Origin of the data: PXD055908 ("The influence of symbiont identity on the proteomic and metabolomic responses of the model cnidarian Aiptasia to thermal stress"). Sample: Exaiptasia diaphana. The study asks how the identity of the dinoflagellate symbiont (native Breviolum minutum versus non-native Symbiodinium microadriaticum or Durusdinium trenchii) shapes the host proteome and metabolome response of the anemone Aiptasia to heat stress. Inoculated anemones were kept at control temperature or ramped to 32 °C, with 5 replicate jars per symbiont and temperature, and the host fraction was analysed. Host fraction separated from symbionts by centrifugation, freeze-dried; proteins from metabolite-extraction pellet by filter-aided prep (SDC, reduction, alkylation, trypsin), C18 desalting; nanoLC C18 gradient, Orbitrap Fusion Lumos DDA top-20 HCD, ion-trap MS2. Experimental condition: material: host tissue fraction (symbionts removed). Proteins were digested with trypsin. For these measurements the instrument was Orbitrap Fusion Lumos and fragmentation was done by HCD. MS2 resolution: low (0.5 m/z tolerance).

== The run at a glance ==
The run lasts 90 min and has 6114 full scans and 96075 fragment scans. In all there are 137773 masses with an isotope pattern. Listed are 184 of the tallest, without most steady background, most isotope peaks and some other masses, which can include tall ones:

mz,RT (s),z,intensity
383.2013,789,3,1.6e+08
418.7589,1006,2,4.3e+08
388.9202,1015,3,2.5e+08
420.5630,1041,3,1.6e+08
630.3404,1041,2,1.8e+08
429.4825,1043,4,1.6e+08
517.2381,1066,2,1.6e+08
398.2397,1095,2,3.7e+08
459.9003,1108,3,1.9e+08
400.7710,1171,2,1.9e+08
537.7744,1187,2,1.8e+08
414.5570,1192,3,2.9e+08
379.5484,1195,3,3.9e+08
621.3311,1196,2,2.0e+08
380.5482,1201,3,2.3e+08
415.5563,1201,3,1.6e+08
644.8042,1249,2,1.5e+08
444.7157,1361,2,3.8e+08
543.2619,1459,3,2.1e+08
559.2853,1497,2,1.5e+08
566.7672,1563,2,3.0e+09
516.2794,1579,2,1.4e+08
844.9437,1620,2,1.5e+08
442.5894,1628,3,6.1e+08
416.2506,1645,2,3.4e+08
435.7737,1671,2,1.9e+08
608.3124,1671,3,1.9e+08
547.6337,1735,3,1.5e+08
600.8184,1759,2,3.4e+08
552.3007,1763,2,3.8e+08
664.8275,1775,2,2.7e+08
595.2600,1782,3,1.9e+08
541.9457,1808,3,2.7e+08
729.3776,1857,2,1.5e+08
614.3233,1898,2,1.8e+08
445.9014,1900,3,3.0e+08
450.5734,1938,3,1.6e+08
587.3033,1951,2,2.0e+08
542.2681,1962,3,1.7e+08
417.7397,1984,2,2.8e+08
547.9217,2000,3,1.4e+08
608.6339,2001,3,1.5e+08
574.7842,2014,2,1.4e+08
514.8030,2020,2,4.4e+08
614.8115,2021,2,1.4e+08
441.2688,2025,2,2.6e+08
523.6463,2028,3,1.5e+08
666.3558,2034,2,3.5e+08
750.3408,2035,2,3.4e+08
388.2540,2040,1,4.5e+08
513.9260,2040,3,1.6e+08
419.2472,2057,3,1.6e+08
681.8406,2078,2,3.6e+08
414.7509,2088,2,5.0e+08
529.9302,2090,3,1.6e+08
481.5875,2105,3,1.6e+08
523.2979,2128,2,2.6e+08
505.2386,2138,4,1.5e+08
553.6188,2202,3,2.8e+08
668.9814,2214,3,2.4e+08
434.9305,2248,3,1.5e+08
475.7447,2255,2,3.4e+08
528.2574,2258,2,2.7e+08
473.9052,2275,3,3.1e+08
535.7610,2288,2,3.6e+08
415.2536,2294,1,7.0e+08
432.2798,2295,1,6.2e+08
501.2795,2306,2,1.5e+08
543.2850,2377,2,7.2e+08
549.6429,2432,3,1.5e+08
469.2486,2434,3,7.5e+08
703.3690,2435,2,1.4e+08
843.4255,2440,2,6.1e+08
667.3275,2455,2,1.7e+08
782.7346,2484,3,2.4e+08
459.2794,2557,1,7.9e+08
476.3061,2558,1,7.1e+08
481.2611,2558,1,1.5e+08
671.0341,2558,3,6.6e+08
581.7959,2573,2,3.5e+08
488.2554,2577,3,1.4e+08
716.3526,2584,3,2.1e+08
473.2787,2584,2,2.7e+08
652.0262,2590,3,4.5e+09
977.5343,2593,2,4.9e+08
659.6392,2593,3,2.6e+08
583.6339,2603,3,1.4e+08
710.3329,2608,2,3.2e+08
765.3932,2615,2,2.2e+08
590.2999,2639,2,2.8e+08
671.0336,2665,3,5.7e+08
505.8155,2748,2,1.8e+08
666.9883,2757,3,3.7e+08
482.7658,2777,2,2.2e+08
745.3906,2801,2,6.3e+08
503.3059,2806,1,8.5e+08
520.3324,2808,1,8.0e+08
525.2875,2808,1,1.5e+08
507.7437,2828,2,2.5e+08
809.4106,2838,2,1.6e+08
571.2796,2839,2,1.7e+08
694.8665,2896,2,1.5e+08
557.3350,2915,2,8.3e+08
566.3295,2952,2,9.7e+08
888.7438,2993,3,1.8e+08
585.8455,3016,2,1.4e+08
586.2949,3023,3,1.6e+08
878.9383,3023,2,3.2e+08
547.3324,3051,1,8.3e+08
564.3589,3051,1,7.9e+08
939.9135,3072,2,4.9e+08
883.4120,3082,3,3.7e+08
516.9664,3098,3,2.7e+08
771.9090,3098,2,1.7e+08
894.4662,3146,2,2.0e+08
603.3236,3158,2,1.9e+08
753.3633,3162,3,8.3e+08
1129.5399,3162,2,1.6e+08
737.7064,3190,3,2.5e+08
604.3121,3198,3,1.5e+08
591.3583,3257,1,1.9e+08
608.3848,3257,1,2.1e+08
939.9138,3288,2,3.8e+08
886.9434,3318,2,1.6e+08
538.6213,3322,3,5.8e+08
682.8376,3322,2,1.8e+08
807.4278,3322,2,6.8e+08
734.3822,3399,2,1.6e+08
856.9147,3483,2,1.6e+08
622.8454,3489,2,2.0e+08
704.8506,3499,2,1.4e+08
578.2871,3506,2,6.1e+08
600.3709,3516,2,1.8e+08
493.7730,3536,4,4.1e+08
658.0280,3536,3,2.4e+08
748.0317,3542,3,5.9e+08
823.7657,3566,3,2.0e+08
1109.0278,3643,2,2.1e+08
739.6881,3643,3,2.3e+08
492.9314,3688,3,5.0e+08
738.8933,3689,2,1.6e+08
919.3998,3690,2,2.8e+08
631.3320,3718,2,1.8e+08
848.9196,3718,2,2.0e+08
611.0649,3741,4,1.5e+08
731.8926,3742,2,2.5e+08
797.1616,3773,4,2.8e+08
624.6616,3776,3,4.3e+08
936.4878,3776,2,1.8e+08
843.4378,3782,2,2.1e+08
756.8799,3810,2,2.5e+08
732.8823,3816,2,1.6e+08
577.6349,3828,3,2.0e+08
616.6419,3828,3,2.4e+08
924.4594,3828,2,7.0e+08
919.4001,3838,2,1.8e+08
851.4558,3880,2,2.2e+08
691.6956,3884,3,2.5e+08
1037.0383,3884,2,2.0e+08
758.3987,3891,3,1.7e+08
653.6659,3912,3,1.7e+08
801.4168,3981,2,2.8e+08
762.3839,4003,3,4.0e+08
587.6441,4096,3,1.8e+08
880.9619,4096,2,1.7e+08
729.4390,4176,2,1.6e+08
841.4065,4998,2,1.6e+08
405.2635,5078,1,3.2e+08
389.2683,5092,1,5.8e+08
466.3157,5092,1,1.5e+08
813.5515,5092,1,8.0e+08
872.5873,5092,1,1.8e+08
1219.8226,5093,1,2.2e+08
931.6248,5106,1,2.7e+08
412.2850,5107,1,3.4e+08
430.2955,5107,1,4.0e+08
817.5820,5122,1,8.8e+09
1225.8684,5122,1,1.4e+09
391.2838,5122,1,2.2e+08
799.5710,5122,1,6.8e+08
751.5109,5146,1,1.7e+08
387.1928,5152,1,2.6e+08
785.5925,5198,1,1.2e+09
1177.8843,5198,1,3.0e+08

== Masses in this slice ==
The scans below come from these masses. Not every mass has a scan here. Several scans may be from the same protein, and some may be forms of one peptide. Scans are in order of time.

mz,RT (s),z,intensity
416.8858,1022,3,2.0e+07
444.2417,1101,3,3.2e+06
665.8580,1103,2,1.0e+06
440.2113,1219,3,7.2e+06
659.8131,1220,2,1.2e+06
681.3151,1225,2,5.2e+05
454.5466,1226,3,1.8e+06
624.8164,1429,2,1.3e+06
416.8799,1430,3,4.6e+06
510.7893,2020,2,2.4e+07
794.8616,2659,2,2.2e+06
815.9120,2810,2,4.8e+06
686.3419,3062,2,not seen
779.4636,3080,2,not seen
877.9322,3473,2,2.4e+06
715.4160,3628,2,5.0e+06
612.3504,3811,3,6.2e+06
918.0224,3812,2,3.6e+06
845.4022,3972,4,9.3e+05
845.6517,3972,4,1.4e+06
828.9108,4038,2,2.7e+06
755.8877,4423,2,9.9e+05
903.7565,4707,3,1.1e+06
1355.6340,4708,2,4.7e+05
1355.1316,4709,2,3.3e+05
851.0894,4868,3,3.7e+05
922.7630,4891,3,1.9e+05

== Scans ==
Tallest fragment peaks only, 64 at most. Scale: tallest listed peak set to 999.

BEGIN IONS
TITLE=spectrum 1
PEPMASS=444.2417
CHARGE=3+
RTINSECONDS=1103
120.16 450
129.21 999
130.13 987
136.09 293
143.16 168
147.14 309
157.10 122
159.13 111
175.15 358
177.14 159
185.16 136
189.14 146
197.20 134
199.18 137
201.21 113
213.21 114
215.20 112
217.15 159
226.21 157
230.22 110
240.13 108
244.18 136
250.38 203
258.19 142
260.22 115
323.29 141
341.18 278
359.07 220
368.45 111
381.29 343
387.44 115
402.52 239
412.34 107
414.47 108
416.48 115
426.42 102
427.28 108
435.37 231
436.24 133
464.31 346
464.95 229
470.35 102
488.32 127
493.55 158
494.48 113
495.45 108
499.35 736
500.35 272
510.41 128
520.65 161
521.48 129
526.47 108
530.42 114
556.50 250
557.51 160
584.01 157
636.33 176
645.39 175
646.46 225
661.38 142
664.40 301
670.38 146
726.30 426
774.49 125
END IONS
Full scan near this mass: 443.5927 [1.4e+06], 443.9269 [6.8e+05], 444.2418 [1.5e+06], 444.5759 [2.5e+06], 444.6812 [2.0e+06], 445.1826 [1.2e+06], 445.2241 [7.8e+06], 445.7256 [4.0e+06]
Potential peptides:
1. SEKPDKFPNLR (confident, 99%)
From: Selenoprotein F (A0A913X530)
Ions assigned:
ion	m/z
y_1	175.15
y_4	499.35
y_5	646.46
y_6	774.49
b_2	217.15
b_2-H2O	199.18
a_2	189.14
immonium F	120.16
y_4 M+1	500.35

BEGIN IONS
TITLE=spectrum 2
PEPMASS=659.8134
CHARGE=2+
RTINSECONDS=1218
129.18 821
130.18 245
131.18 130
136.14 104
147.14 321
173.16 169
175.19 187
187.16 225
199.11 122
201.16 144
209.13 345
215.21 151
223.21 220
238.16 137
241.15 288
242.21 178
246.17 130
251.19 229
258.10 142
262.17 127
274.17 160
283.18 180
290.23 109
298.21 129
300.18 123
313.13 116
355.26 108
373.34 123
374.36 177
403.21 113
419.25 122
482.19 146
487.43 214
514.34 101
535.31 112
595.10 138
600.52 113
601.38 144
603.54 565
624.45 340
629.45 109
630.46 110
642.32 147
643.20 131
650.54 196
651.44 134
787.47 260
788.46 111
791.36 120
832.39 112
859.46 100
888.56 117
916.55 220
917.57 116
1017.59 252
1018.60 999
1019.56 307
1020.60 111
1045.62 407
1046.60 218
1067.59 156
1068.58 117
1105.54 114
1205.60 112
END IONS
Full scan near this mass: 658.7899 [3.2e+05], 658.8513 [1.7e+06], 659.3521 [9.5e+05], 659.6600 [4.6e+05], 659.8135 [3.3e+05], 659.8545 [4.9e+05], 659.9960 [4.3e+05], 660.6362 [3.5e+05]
Potential peptides:
1. IC(cam)EEYHIQAR (confident, 99%)
From: Arginine kinase (A0A913Y1U4)
Ions assigned:
ion	m/z
y_1	175.19
y_3	374.36
y_4	487.43
y_5	624.45
y_6	787.47
y_7	916.55
y_8	1045.62
y_9	1205.60
y_9++	603.54
b_2	274.17
b_3	403.21
b_6	832.39
a_2 or y_2	246.17
b_4-H2O or y_8-H2O++	514.34
immonium Y	136.14
y_6 M+1	788.46
y_7 M+1	917.57
y_8 M+1	1046.60

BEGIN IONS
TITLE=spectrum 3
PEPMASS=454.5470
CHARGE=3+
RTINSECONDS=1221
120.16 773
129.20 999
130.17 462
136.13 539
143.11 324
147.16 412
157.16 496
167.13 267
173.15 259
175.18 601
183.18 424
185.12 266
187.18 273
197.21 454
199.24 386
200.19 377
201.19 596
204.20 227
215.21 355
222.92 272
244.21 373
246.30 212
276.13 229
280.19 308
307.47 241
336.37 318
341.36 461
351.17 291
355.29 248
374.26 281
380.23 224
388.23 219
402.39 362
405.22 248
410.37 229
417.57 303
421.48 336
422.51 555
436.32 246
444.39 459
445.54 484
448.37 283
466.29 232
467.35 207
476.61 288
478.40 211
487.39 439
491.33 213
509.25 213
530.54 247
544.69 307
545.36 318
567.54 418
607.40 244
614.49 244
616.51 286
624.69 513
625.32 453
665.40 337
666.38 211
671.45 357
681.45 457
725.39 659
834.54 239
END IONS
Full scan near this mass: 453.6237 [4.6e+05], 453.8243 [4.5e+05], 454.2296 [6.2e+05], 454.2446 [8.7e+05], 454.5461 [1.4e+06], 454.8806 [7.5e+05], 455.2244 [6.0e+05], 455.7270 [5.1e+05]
Potential peptides:
1. IC(cam)DEYH(cam)IQAR (fairly confident, 90%)
From: Arginine kinase (A0A913Y1U4)
Ions assigned:
ion	m/z
y_1	175.18
y_2	246.30
y_3	374.26
y_4	487.39
y_5	681.45
y_8++	544.69
y_9++	624.69
y_1-H2O	157.16
y_5++ or b_5++	341.36
immonium Y	136.13

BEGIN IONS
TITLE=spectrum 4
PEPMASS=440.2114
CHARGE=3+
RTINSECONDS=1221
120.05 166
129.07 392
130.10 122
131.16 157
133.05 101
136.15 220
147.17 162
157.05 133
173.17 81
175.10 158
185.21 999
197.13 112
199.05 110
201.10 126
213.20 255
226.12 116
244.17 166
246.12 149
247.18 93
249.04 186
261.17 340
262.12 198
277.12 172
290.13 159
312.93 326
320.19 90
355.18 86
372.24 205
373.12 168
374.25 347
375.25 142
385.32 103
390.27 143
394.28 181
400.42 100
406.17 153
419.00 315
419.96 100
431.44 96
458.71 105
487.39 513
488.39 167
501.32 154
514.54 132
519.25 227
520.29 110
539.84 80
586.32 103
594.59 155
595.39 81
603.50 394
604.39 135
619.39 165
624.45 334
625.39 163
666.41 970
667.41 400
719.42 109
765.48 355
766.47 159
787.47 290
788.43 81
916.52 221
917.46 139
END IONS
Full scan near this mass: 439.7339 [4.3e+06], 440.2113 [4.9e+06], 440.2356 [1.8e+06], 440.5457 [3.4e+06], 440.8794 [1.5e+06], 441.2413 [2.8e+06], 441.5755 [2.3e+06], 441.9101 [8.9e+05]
The same neutral mass as scan 2, in a different charge state and at about the same time. The peaks in common include that scan's y_1, y_3, y_4, y_5, y_6, y_7 and y_9++.
Potential peptides:
1. IC(cam)EEYHIQAR (confident, 99%)
From: Arginine kinase (A0A913Y1U4)
Ions assigned:
ion	m/z
y_1	175.10
y_3	374.25
y_4	487.39
y_4++	244.17
y_5	624.45
y_5++	312.93
y_6	787.47
y_6++	394.28
y_7	916.52
y_7++	458.71
y_9++	603.50
y_2 or a_2	246.12
immonium Y	136.15
y_4 M+1	488.39
y_5 M+1	625.39
y_6 M+1	788.43
y_7 M+1	917.46

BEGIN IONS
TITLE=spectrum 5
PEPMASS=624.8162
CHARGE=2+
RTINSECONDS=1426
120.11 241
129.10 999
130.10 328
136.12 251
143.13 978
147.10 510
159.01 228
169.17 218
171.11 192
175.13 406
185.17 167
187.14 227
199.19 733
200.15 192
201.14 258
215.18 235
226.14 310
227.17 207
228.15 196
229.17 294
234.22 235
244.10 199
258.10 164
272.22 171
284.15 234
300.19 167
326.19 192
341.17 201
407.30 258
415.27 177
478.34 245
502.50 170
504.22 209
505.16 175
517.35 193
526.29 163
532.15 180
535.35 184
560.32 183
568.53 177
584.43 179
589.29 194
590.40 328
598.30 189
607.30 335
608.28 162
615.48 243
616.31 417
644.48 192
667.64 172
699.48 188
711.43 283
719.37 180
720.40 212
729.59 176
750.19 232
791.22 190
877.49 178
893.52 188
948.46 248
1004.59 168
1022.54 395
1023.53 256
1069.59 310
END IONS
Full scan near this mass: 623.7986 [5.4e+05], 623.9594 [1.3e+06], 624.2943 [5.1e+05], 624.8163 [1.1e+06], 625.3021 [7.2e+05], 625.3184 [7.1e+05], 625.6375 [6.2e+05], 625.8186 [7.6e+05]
Potential peptides:
1. IIEDYHAPYK (confident, 99%)
From: Arginine kinase (A0A913Y1U4)
Ions assigned:
ion	m/z
y_1	147.10
y_3	407.30
y_4	478.34
y_5	615.48
y_7	893.52
y_8	1022.54
y_9++	568.53
y_1-H2O	129.10
a_2	199.19
immonium Y	136.12
y_8 M+1	1023.53

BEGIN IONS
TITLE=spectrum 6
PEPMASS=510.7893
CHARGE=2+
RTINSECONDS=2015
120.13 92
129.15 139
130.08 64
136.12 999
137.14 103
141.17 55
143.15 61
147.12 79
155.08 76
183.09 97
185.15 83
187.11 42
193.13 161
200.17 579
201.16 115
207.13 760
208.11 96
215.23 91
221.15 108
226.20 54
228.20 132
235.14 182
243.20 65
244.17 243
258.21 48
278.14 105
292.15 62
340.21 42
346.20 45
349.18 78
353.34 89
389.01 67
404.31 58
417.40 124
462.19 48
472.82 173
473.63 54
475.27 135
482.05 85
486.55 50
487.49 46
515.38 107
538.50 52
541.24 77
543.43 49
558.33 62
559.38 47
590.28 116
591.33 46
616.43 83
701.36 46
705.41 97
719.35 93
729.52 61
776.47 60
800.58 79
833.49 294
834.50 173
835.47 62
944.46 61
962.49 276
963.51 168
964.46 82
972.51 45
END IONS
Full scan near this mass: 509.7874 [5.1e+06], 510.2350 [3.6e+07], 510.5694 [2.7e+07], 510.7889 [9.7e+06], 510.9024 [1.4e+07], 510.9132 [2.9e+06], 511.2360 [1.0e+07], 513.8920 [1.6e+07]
Potential peptides:
1. GYALTPALSK (confident, 98%)
From: Arginine kinase (A0A913Y1U4)
Ions assigned:
ion	m/z
y_1	147.12
y_5	515.38
y_5++	258.21
y_6	616.43
y_7	729.52
y_8	800.58
b_2	221.15
b_3	292.15
y_1-H2O	129.15
a_2	193.13
immonium Y	136.12

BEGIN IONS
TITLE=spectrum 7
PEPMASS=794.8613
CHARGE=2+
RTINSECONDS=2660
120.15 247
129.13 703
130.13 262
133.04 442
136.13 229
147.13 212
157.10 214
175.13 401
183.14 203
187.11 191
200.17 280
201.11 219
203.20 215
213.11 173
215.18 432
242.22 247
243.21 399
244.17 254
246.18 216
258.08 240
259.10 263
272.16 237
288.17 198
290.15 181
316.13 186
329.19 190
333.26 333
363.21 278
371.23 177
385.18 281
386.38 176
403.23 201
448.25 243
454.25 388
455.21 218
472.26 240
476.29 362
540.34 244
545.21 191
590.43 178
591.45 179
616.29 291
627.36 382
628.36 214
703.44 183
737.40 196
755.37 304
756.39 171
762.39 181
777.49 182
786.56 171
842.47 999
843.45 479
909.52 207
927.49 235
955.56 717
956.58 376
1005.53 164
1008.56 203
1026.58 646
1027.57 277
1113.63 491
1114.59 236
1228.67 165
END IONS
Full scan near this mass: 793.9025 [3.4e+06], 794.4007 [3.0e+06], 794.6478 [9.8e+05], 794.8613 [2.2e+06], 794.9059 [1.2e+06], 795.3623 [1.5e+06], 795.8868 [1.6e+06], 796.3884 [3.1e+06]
Potential peptides:
1. (pyro)-QFGC(cam)SALSQSHLDR (confident, 99%)
From: Tryptophan--tRNA ligase, cytoplasmic (A0A913XCH3)
Ions assigned:
ion	m/z
y_1	175.13
y_2	290.15
y_3	403.23
y_4	540.34
y_5	627.36
y_6	755.37
y_7	842.47
y_8	955.56
y_9	1026.58
y_10	1113.63
b_2	259.10
b_3	316.13
b_4	476.29
y_1-H2O	157.10
y_2-H2O	272.16
y_6-H2O	737.40
y_9-H2O	1008.56
b_2-NH3	242.22
b_5-H2O	545.21
b_6-H2O	616.29
a_3	288.17
a_4	448.25
immonium F	120.15
y_6 M+1	756.39
y_7 M+1	843.45
y_8 M+1	956.58
y_9 M+1	1027.57
y_10 M+1	1114.59

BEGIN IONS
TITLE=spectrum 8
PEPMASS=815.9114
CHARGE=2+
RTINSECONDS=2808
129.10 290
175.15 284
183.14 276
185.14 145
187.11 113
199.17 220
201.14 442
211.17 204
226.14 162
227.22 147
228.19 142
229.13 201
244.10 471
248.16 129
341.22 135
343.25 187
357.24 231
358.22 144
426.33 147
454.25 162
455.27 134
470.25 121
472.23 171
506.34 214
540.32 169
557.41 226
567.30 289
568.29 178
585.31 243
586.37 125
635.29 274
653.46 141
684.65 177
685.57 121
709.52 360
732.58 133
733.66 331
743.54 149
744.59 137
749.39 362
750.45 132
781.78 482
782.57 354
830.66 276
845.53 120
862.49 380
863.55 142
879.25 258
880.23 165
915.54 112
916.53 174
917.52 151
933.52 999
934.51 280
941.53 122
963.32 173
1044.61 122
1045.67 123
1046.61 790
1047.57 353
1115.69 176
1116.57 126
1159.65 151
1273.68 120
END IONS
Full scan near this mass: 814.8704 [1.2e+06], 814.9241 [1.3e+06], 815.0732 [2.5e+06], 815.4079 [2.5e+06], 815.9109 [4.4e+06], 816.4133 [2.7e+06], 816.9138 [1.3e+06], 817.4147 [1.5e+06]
Potential peptides:
1. EVENLIALNEEETK (confident, 99%)
From: Proteasome subunit alpha type (A0A913XF00)
Ions assigned:
ion	m/z
y_2	248.16
y_4	506.34
y_5	635.29
y_6	749.39
y_7	862.49
y_8	933.52
y_9	1046.61
y_10	1159.65
y_11	1273.68
b_2	229.13
b_3	358.22
b_4	472.23
b_5	585.31
y_1-H2O	129.10
y_8-H2O	915.54
y_8-NH3	916.53
b_2-H2O	211.17
b_4-H2O	454.25
b_5-H2O	567.30
a_2	201.14
a_5	557.41
b_5 M+1	586.37
y_6 M+1	750.45
y_7 M+1	863.55
y_8 M+1	934.51
y_9 M+1	1047.57

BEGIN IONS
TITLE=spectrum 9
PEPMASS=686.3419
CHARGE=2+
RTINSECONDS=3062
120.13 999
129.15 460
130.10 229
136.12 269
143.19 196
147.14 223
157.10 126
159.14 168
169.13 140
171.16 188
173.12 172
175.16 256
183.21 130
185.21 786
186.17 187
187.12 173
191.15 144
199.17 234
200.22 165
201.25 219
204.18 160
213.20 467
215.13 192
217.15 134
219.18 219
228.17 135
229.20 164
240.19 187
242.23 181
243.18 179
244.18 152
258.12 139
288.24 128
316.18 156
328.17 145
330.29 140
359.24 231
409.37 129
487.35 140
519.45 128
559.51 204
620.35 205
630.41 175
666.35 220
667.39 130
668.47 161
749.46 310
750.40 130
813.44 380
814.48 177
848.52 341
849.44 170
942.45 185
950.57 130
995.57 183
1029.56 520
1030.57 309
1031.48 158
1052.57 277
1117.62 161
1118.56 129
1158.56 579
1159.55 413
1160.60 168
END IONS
Potential peptides:
1. ATFGFVETDSIGK (confident, 99%)
From: Tryptophan--tRNA ligase, cytoplasmic (A0A913XCH3)
Ions assigned:
ion	m/z
y_1	147.14
y_2	204.18
y_5	519.45
y_6	620.35
y_7	749.46
y_8	848.52
y_9	995.57
y_10	1052.57
b_2	173.12
y_1-H2O	129.15
b_4-H2O	359.24
immonium F	120.13
y_7 M+1	750.40
y_8 M+1	849.44

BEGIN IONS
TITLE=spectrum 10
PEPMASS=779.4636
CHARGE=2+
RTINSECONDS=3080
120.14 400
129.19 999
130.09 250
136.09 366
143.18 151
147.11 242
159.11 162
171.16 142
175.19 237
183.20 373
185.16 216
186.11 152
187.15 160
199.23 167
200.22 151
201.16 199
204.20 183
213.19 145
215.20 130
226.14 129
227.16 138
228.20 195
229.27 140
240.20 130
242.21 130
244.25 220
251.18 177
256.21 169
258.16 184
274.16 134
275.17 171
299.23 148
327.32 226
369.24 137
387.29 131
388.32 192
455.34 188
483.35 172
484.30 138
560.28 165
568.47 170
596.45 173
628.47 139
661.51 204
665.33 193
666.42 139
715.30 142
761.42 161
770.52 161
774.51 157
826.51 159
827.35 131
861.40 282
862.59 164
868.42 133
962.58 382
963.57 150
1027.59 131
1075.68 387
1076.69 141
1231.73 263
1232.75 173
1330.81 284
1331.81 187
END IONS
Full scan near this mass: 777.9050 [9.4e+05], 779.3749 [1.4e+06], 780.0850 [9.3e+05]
Potential peptides:
1. KVVGVLTSLTGDLAGK (confident, 99%)
From: Arginine kinase (A0A913Y1U4)
Ions assigned:
ion	m/z
y_1	147.11
y_2	204.20
y_3	275.17
y_4	388.32
y_6	560.28
y_7	661.51
y_8	774.51
y_9	861.40
y_10	962.58
y_11	1075.68
y_13	1231.73
y_14	1330.81
b_2	228.20
b_3	327.32
b_5	483.35
b_6	596.45
y_1-H2O	129.19
y_2-NH3	187.15
y_3-NH3	258.16
a_3	299.23
a_5	455.34
a_6	568.47
p-H2O++	770.52
y_9 M+1	862.59
y_10 M+1	963.57
y_11 M+1	1076.69
y_13 M+1	1232.75
y_14 M+1	1331.81

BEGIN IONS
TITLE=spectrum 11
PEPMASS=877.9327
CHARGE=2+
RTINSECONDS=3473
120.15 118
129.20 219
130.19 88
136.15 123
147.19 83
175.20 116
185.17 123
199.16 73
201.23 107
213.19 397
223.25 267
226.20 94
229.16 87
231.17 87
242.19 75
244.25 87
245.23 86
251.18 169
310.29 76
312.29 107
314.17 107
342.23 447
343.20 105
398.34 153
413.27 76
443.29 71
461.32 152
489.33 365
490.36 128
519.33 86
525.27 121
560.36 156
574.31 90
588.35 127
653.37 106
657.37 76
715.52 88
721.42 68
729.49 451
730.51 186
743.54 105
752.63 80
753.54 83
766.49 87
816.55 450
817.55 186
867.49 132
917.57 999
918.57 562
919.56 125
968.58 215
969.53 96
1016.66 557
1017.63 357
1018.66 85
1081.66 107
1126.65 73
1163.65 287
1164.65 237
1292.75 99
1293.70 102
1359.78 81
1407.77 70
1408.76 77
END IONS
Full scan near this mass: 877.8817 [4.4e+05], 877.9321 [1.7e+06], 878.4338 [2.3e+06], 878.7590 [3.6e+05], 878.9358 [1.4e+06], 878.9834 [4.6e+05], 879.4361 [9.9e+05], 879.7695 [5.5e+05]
Potential peptides:
1. SYPDEFVTSPLSSGIR (confident, 99%)
From: Sorting nexin-8 (A0A913X5M4)
Ions assigned:
ion	m/z
y_1	175.20
y_5	519.33
y_7	729.49
y_8	816.55
y_9	917.57
y_10	1016.66
y_11	1163.65
y_12	1292.75
y_13	1407.77
b_2	251.18
b_5-H2O	574.31
b_6-H2O	721.42
a_2	223.25
immonium F	120.15
immonium Y	136.15
y_7 M+1	730.51
y_8 M+1	817.55
y_9 M+1	918.57
y_10 M+1	1017.63
y_11 M+1	1164.65
y_13 M+1	1408.76

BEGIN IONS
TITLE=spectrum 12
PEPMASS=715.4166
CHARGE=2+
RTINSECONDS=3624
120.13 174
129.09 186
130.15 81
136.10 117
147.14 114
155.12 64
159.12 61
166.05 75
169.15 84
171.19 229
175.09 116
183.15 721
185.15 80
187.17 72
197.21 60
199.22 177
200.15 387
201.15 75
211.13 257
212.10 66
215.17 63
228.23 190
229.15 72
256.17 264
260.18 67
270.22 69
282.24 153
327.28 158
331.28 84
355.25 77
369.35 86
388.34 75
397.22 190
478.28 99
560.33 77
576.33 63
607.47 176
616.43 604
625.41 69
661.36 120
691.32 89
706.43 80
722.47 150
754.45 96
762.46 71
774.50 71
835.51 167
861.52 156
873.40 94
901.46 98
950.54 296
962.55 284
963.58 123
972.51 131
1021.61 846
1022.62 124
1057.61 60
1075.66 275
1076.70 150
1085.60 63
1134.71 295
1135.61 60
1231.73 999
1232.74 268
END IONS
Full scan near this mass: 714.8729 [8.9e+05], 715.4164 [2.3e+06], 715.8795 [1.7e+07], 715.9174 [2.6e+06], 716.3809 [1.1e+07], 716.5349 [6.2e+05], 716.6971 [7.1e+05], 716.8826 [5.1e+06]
Compared with scan 10, the neutral mass is about 128.09 Da lighter. Shared peaks include that scan's y_4, y_6, y_7, y_8, y_9, y_10, y_11 and y_13. Shifted by that mass: that scan's b_3 to 199.22 (b_2 here), b_5 to 355.25 (b_4 here).
Potential peptides:
1. VVGVLTSLTGDLAGK (confident, 99%)
From: Arginine kinase (A0A913Y1U4)
Ions assigned:
ion	m/z
y_1	147.14
y_4	388.34
y_6	560.33
y_7	661.36
y_7++	331.28
y_8	774.50
y_9	861.52
y_10	962.55
y_11	1075.66
y_13	1231.73
y_13++	616.43
b_2	199.22
b_3	256.17
b_4	355.25
y_1-H2O	129.09
y_2-NH3	187.17
y_11-H2O	1057.61
a_2	171.19
a_3	228.23
a_4	327.28
p-H2O++	706.43
y_10 M+1	963.58
y_11 M+1	1076.70
y_13 M+1	1232.74

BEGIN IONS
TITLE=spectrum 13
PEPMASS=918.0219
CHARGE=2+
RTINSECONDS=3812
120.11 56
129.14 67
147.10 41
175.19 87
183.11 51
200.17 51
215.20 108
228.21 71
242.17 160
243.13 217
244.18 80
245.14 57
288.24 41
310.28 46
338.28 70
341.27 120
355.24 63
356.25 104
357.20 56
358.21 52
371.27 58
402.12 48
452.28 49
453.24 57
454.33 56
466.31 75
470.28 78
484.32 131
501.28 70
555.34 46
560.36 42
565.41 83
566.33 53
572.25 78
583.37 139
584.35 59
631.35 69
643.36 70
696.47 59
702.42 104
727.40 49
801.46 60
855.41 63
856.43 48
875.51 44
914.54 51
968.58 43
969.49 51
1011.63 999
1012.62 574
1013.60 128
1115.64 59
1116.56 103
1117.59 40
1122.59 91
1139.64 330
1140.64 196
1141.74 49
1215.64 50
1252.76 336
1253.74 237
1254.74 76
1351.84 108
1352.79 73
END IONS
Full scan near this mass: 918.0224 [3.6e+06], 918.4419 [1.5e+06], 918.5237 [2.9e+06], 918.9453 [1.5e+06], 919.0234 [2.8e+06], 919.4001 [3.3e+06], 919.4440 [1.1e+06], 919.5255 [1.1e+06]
Potential peptides:
1. ELIQVLQPIVAAQQER (confident, 99%)
From: Tryptophan--tRNA ligase, cytoplasmic (A0A913XCH3)
Ions assigned:
ion	m/z
y_1	175.19
y_4	560.36
y_5	631.35
y_6	702.42
y_7	801.46
y_8	914.54
y_9	1011.63
y_10	1139.64
y_11	1252.76
y_12	1351.84
b_2	243.13
b_3	356.25
b_4	484.32
b_5	583.37
b_6	696.47
y_10-NH3	1122.59
b_3-H2O	338.28
b_4-H2O	466.31
b_5-H2O	565.41
b_10-H2O	1115.64
a_2	215.20
a_5	555.34
b_5 M+1	584.35
y_9 M+1	1012.62
y_10 M+1	1140.64
y_11 M+1	1253.74
y_12 M+1	1352.79

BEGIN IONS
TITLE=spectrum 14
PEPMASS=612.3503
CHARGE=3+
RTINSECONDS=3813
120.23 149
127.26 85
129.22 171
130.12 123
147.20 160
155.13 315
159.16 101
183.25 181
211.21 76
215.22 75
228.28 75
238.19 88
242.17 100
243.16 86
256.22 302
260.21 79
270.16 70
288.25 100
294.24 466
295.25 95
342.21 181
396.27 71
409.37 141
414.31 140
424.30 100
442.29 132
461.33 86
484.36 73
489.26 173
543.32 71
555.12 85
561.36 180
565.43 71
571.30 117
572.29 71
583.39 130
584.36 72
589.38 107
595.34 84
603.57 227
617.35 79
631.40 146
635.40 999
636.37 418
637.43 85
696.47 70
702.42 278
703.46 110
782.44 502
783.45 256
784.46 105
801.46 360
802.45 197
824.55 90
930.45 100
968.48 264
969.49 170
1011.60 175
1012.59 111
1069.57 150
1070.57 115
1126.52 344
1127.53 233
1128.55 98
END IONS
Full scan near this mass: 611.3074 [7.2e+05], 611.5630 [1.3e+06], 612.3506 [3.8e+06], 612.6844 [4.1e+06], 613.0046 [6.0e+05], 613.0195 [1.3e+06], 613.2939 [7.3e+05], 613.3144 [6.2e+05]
The same neutral mass as scan 13, in a different charge state and at about the same time. Recurring here: scan 13's b_4, b_5, b_6, y_5, y_6, y_7 and y_9.
Potential peptides:
1. ELIQVLQPIVAAQQER (confident, 99%)
From: Tryptophan--tRNA ligase, cytoplasmic (A0A913XCH3)
Ions assigned:
ion	m/z
y_5	631.40
y_6	702.42
y_7	801.46
y_9	1011.60
b_4	484.36
b_5	583.39
b_6	696.47
b_7	824.55
b_8++	461.33
y_3-H2O	414.31
y_4-NH3	543.32
b_5-H2O	565.43
a_2	215.22
y_6 M+1	703.46
y_7 M+1	802.45
y_9 M+1	1012.59

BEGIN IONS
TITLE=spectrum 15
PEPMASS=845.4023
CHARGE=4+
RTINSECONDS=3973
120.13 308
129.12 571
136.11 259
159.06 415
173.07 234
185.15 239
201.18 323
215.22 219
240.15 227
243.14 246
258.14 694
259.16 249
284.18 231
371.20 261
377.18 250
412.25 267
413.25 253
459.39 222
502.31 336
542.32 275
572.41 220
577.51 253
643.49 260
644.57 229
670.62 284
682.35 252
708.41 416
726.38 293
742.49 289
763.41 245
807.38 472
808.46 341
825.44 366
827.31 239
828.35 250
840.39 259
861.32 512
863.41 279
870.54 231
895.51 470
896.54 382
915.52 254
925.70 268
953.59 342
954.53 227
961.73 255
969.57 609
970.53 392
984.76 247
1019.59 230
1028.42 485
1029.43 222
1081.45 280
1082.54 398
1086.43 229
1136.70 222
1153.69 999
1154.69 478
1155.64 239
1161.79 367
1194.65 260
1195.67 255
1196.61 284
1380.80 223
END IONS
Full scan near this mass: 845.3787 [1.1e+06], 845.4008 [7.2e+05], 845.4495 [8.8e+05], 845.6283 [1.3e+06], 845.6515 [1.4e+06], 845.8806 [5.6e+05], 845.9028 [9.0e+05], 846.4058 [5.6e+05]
Potential peptides:
1. LHSEDGSVQEELSIEKWNTDSVEEFLTEK (fairly confident, 90%)
From: Selenoprotein F (A0A913X530)
Ions assigned:
ion	m/z
y_3	377.18
y_7	895.51
y_9	1081.45
y_10	1196.61
y_14++	863.41
y_17++	1028.42
b_7	726.38
b_8	825.44
b_9	953.59
b_10	1082.54
b_15++	827.31
y_1-H2O	129.12
b_8-H2O	807.38
y_16++ or b_17++	984.76
immonium F	120.13
immonium W	159.06
b_9 M+1	954.53

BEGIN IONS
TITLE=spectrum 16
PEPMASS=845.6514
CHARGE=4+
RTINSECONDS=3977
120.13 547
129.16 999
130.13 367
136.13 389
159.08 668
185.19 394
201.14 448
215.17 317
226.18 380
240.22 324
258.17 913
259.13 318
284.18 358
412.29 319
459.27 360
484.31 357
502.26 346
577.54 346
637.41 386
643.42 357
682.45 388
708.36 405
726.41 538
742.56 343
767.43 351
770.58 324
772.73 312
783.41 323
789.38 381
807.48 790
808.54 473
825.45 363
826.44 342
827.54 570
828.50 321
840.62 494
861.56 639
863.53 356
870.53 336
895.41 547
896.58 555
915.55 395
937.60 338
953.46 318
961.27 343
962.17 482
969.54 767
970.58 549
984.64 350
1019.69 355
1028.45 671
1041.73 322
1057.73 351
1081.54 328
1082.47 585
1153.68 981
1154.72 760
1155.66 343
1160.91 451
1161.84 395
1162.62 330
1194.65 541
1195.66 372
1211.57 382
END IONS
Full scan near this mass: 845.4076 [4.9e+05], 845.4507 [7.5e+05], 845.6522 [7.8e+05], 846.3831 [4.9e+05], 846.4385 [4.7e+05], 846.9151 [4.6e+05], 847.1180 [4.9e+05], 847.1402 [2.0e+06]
Potential peptides:
1. LHSEDGSVQEELSIEKWNTDSVEEFLTEK via the M+1 peak (fairly confident, 90%)
From: Selenoprotein F (A0A913X530)
Ions assigned:
ion	m/z
y_5	637.41
y_7	895.41
y_9	1081.54
y_14++	863.53
y_17++	1028.45
b_7	726.41
b_8	825.45
b_9	953.46
b_10	1082.47
b_11	1211.57
b_15++	827.54
b_18++	1041.73
y_16++ or b_17++	984.64
immonium F	120.13
immonium W	159.08

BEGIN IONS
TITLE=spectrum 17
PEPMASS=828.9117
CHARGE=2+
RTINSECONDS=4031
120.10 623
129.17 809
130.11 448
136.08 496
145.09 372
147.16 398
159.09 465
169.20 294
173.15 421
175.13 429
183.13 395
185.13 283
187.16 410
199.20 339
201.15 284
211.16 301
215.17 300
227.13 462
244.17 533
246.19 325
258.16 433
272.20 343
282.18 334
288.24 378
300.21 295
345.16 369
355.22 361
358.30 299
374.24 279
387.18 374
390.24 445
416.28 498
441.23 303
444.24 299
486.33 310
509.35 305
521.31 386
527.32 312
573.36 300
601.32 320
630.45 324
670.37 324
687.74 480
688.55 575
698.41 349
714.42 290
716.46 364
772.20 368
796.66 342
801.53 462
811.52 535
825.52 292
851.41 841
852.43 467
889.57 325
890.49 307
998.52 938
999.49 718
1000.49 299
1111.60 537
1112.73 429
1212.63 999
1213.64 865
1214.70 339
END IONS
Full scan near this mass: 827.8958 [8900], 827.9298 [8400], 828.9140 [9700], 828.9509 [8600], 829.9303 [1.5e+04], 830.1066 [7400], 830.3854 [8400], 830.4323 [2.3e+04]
Potential peptides:
1. TADGVTLFGC(cam)IMSGVK via the M+1 peak (confident, 99%)
From: Arginine kinase (A0A913Y1U4)
Ions assigned:
ion	m/z
y_1	147.16
y_2	246.19
y_4	390.24
y_5	521.31
y_8	851.41
y_9	998.52
y_10	1111.60
y_11	1212.63
b_2	173.15
b_3	288.24
b_4	345.16
b_5	444.24
y_1-H2O	129.17
b_6-H2O	527.32
a_2	145.09
immonium F	120.10
y_8 M+1	852.43
y_9 M+1	999.49
y_10 M+1	1112.73
y_11 M+1	1213.64

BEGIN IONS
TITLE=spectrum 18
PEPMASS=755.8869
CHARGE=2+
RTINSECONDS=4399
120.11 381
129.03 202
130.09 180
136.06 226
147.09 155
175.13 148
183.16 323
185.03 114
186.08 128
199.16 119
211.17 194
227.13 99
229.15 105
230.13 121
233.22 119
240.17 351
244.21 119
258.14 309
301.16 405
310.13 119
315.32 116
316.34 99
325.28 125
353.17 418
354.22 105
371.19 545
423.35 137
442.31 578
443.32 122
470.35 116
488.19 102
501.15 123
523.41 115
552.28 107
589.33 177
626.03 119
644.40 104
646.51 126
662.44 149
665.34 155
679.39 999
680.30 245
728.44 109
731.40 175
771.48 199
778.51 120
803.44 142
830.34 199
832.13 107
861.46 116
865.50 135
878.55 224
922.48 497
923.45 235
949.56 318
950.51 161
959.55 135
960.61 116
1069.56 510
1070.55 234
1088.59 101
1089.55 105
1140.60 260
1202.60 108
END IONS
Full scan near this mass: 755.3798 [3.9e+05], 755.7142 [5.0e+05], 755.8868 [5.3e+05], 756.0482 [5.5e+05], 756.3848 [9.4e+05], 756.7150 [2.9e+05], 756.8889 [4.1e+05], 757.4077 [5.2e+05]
Potential peptides:
1. (ac)-AGSLAFGSVPPFYR (confident, 99%)
From: Sorting nexin-8 (A0A913X5M4)
Ions assigned:
ion	m/z
y_1	175.13
y_5	679.39
y_6	778.51
y_7	865.50
y_8	922.48
y_9	1069.56
y_10	1140.60
b_3	258.14
b_4	371.19
b_5	442.31
b_6	589.33
b_3-H2O	240.17
b_4-H2O	353.17
a_3	230.13
immonium F	120.11
immonium Y	136.06
b_4-H2O M+1	354.22
b_5 M+1	443.32
y_5 M+1	680.30
y_8 M+1	923.45
y_9 M+1	1070.55

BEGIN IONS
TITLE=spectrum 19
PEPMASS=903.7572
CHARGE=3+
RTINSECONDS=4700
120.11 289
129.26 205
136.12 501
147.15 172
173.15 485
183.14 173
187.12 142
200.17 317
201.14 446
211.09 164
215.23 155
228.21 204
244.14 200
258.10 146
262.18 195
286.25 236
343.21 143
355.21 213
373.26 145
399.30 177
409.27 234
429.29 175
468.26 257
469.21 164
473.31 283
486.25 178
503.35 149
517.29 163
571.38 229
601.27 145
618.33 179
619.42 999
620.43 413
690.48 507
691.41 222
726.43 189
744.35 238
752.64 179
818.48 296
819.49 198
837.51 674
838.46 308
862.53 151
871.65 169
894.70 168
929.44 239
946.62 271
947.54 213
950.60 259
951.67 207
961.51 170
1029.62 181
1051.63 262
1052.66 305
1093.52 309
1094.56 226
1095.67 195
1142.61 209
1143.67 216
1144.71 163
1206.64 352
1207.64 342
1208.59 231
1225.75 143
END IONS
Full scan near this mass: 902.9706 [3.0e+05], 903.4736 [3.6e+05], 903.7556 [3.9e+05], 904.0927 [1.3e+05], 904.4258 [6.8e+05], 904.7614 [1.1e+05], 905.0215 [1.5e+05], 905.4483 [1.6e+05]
Potential peptides:
1. NLDSGTGVYAGDEESYTLFAPLFDK (fairly confident, 90%)
From: Arginine kinase (A0A913Y1U4)
Ions assigned:
ion	m/z
y_1	147.15
y_2	262.18
y_3	409.27
y_5	619.42
y_6	690.48
y_7	837.51
y_8	950.60
y_9	1051.63
b_2	228.21
b_3	343.21
b_8	744.35
y_19-H2O++	1052.66
b_8-H2O	726.43
b_10-NH3	961.51
b_17-H2O++	871.65
a_2	200.17
y_2-H2O or b_5++	244.14
immonium F	120.11
immonium Y	136.12
y_5 M+1	620.43
y_6 M+1	691.41
y_7 M+1	838.46

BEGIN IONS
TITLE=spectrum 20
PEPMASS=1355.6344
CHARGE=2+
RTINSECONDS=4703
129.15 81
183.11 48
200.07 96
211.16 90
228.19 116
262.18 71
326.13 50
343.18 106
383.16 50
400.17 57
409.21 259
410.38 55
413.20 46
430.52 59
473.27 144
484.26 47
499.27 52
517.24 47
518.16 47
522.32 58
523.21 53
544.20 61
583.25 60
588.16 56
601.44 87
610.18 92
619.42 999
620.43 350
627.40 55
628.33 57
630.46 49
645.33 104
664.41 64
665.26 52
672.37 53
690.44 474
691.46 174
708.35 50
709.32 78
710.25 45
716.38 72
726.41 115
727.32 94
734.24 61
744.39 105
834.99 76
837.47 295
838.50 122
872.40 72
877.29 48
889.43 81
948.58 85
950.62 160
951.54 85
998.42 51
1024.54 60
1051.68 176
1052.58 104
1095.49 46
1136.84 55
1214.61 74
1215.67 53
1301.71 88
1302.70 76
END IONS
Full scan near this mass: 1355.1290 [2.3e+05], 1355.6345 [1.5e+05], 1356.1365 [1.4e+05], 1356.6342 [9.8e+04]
Potential peptides:
1. NLDSGTGVYAGDEESYTLFAPLFDK via the M+1 peak (confident, 99%)
From: Arginine kinase (A0A913Y1U4)
Ions assigned:
ion	m/z
y_2	262.18
y_3	409.21
y_4	522.32
y_5	619.42
y_6	690.44
y_7	837.47
y_8	950.62
y_9	1051.68
y_10	1214.61
y_11	1301.71
b_2	228.19
b_3	343.18
b_6	588.16
b_7	645.33
b_8	744.39
y_1-H2O	129.15
y_5-H2O	601.44
y_6-H2O	672.37
b_2-NH3	211.16
b_3-NH3	326.13
b_4-NH3	413.20
b_7-H2O	627.40
b_7-NH3	628.33
b_8-H2O	726.41
b_9-H2O	889.43
a_2	200.07
a_8	716.38
y_3 M+1	410.38
y_5 M+1	620.43
y_6 M+1	691.46
y_7 M+1	838.50
y_8 M+1	951.54
y_9 M+1	1052.58
y_10 M+1	1215.67
y_11 M+1	1302.70

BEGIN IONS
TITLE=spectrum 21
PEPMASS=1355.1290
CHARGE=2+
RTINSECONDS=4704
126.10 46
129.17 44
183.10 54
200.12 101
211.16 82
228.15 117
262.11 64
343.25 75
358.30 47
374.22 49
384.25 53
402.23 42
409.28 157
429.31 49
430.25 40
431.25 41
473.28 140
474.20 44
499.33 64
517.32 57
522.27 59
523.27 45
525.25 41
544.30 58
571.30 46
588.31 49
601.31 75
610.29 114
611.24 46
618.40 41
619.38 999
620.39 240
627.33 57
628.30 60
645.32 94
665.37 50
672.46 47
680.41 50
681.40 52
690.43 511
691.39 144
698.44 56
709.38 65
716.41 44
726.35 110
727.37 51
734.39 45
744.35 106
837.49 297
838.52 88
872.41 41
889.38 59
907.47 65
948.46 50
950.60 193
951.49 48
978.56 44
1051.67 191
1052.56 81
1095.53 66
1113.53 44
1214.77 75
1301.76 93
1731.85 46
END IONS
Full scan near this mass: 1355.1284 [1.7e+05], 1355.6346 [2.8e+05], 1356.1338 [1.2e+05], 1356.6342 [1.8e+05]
The same neutral mass as scan 19, at another charge and at about the same time. The peaks in common include that scan's b_8, y_2, y_3, y_5, y_6, y_7, y_8 and y_9.
Potential peptides:
1. NLDSGTGVYAGDEESYTLFAPLFDK (confident, 99%)
From: Arginine kinase (A0A913Y1U4)
Ions assigned:
ion	m/z
y_2	262.11
y_3	409.28
y_4	522.27
y_5	619.38
y_6	690.43
y_7	837.49
y_8	950.60
y_9	1051.67
y_10	1214.77
y_11	1301.76
y_15	1731.85
b_2	228.15
b_3	343.25
b_4	430.25
b_6	588.31
b_7	645.32
b_8	744.35
b_9	907.47
b_10	978.56
y_1-H2O	129.17
y_5-H2O	601.31
y_6-H2O	672.46
b_2-NH3	211.16
b_6-NH3	571.30
b_7-H2O	627.33
b_7-NH3	628.30
b_8-H2O	726.35
b_9-H2O	889.38
a_2	200.12
a_4	402.23
a_8	716.41
y_5 M+1	620.39
y_6 M+1	691.39
y_7 M+1	838.52
y_8 M+1	951.49
y_9 M+1	1052.56

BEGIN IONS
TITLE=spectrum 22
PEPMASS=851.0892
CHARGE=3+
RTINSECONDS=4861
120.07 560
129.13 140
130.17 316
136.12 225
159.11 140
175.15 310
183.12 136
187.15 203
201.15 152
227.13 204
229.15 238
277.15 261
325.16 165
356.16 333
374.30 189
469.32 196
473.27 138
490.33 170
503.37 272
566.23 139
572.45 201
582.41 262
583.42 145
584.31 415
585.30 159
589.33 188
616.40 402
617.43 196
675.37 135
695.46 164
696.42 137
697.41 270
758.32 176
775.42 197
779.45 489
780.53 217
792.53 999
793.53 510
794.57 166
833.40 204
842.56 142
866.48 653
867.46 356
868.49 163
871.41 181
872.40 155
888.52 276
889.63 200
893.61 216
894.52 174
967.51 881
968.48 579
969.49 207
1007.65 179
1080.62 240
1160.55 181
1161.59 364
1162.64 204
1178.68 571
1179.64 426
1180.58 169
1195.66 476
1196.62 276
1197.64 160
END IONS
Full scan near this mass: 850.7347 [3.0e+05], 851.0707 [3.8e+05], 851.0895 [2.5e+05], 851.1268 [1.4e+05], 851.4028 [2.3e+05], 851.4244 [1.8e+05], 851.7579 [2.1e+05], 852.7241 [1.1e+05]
Potential peptides:
1. FEVNVGELPEEIDITSYIEQAR (confident, 99%)
From: RNA helicase (A0A913XQ40)
Ions assigned:
ion	m/z
y_1	175.15
y_3	374.30
y_4	503.37
y_5	616.40
y_6	779.45
y_7	866.48
y_8	967.51
y_9	1080.62
y_10	1195.66
b_2	277.15
b_4	490.33
b_5	589.33
b_7	775.42
b_8	888.52
y_2-NH3	229.15
y_3-H2O	356.16
b_4-NH3	473.27
immonium F	120.07
immonium Y	136.12
y_5 M+1	617.43
y_6 M+1	780.53
y_7 M+1	867.46
b_8 M+1	889.63
y_10 M+1	1196.62

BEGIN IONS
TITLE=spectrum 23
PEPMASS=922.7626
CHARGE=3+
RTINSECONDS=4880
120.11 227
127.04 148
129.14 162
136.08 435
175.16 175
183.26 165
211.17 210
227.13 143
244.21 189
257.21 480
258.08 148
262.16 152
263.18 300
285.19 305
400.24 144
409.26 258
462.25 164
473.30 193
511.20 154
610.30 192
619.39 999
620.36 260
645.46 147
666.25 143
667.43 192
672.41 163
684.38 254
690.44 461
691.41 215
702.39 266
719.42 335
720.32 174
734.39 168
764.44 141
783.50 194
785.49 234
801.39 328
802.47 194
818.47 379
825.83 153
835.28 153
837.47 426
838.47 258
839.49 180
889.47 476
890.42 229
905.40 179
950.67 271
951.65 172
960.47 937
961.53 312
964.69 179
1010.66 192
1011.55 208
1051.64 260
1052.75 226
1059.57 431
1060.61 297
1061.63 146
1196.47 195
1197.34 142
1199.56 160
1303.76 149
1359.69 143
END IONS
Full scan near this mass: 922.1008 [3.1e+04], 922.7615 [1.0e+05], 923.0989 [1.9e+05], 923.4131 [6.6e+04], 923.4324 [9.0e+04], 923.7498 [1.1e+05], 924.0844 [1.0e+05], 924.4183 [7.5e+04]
Relative to scan 19, the neutral mass is about 57.02 Da heavier. The peaks in common include that scan's y_2, y_3, y_5, y_6, y_7, y_8 and y_9. Moved by the same mass: that scan's b_2 to 285.19, b_3 to 400.24, b_8 to 801.39.
Potential peptides:
1. (cam)-NLDSGTGVYAGDEESYTLFAPLFDK (leaning, 65%)
2. anything else (doubtful, 35%)
From: Arginine kinase (A0A913Y1U4), if the peptide is right
Ions assigned:
ion	m/z
y_2	262.16
y_3	409.26
y_5	619.39
y_6	690.44
y_7	837.47
y_8	950.67
y_9	1051.64
b_2	285.19
b_3	400.24
b_6	645.46
b_7	702.39
b_8	801.39
y_1-H2O	129.14
y_6-H2O	672.41
b_7-H2O	684.38
b_8-H2O	783.50
a_2	257.21
y_2-H2O or b_4++	244.21
immonium F	120.11
immonium Y	136.08
y_5 M+1	620.36
y_6 M+1	691.41
b_8 M+1	802.47
y_7 M+1	838.47
y_8 M+1	951.65

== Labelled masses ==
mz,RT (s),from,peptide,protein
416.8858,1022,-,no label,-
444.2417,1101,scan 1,SEKPDKFPNLR,Selenoprotein F (A0A913X530)
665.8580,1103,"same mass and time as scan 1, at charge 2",SEKPDKFPNLR,Selenoprotein F (A0A913X530)
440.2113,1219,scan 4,IC(cam)EEYHIQAR,Arginine kinase (A0A913Y1U4)
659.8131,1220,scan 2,IC(cam)EEYHIQAR,Arginine kinase (A0A913Y1U4)
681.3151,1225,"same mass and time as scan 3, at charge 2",IC(cam)DEYH(cam)IQAR,Arginine kinase (A0A913Y1U4)
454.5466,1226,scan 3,IC(cam)DEYH(cam)IQAR,Arginine kinase (A0A913Y1U4)
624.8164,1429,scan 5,IIEDYHAPYK,Arginine kinase (A0A913Y1U4)
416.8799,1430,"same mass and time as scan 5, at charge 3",IIEDYHAPYK,Arginine kinase (A0A913Y1U4)
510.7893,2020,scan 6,GYALTPALSK,Arginine kinase (A0A913Y1U4)
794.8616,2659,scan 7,(pyro)-QFGC(cam)SALSQSHLDR,"Tryptophan--tRNA ligase, cytoplasmic (A0A913XCH3)"
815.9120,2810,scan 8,EVENLIALNEEETK,Proteasome subunit alpha type (A0A913XF00)
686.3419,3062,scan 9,ATFGFVETDSIGK,"Tryptophan--tRNA ligase, cytoplasmic (A0A913XCH3)"
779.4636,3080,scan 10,KVVGVLTSLTGDLAGK,Arginine kinase (A0A913Y1U4)
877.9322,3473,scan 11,SYPDEFVTSPLSSGIR,Sorting nexin-8 (A0A913X5M4)
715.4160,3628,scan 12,VVGVLTSLTGDLAGK,Arginine kinase (A0A913Y1U4)
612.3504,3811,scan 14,ELIQVLQPIVAAQQER,"Tryptophan--tRNA ligase, cytoplasmic (A0A913XCH3)"
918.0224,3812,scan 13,ELIQVLQPIVAAQQER,"Tryptophan--tRNA ligase, cytoplasmic (A0A913XCH3)"
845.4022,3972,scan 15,LHSEDGSVQEELSIEKWNTDSVEEFLTEK,Selenoprotein F (A0A913X530)
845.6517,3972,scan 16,LHSEDGSVQEELSIEKWNTDSVEEFLTEK via the M+1 peak,Selenoprotein F (A0A913X530)
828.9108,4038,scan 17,TADGVTLFGC(cam)IMSGVK via the M+1 peak,Arginine kinase (A0A913Y1U4)
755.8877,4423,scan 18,(ac)-AGSLAFGSVPPFYR,Sorting nexin-8 (A0A913X5M4)
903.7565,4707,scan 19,NLDSGTGVYAGDEESYTLFAPLFDK,Arginine kinase (A0A913Y1U4)
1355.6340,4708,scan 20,NLDSGTGVYAGDEESYTLFAPLFDK via the M+1 peak,Arginine kinase (A0A913Y1U4)
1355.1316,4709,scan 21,NLDSGTGVYAGDEESYTLFAPLFDK,Arginine kinase (A0A913Y1U4)
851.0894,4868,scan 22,FEVNVGELPEEIDITSYIEQAR,RNA helicase (A0A913XQ40)
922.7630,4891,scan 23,(cam)-NLDSGTGVYAGDEESYTLFAPLFDK (uncertain),"Arginine kinase (A0A913Y1U4), if the peptide is right"

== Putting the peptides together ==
- Scans 1, 15 and 16: 2 peptides of Selenoprotein F (A0A913X530). These scans cover residues 101-111 and 124-152 of its 156 residues.
- Scans 2, 3, 4, 5, 6, 10, 12, 17, 19, 20 and 21: 8 peptides of Arginine kinase (A0A913Y1U4). These scans cover residues 361-370, 458-508, 547-556, 565-580 and 713-722 of its 1130 residues. Scan 23 may belong here too.
- Scans 7, 9, 13 and 14: 3 peptides of Tryptophan--tRNA ligase, cytoplasmic (A0A913XCH3). These scans cover residues 68-81, 228-240 and 396-411 of its 438 residues.
- Scans 11 and 18: 2 peptides of Sorting nexin-8 (A0A913X5M4). These scans cover residues 2-15 and 252-267 of its 516 residues.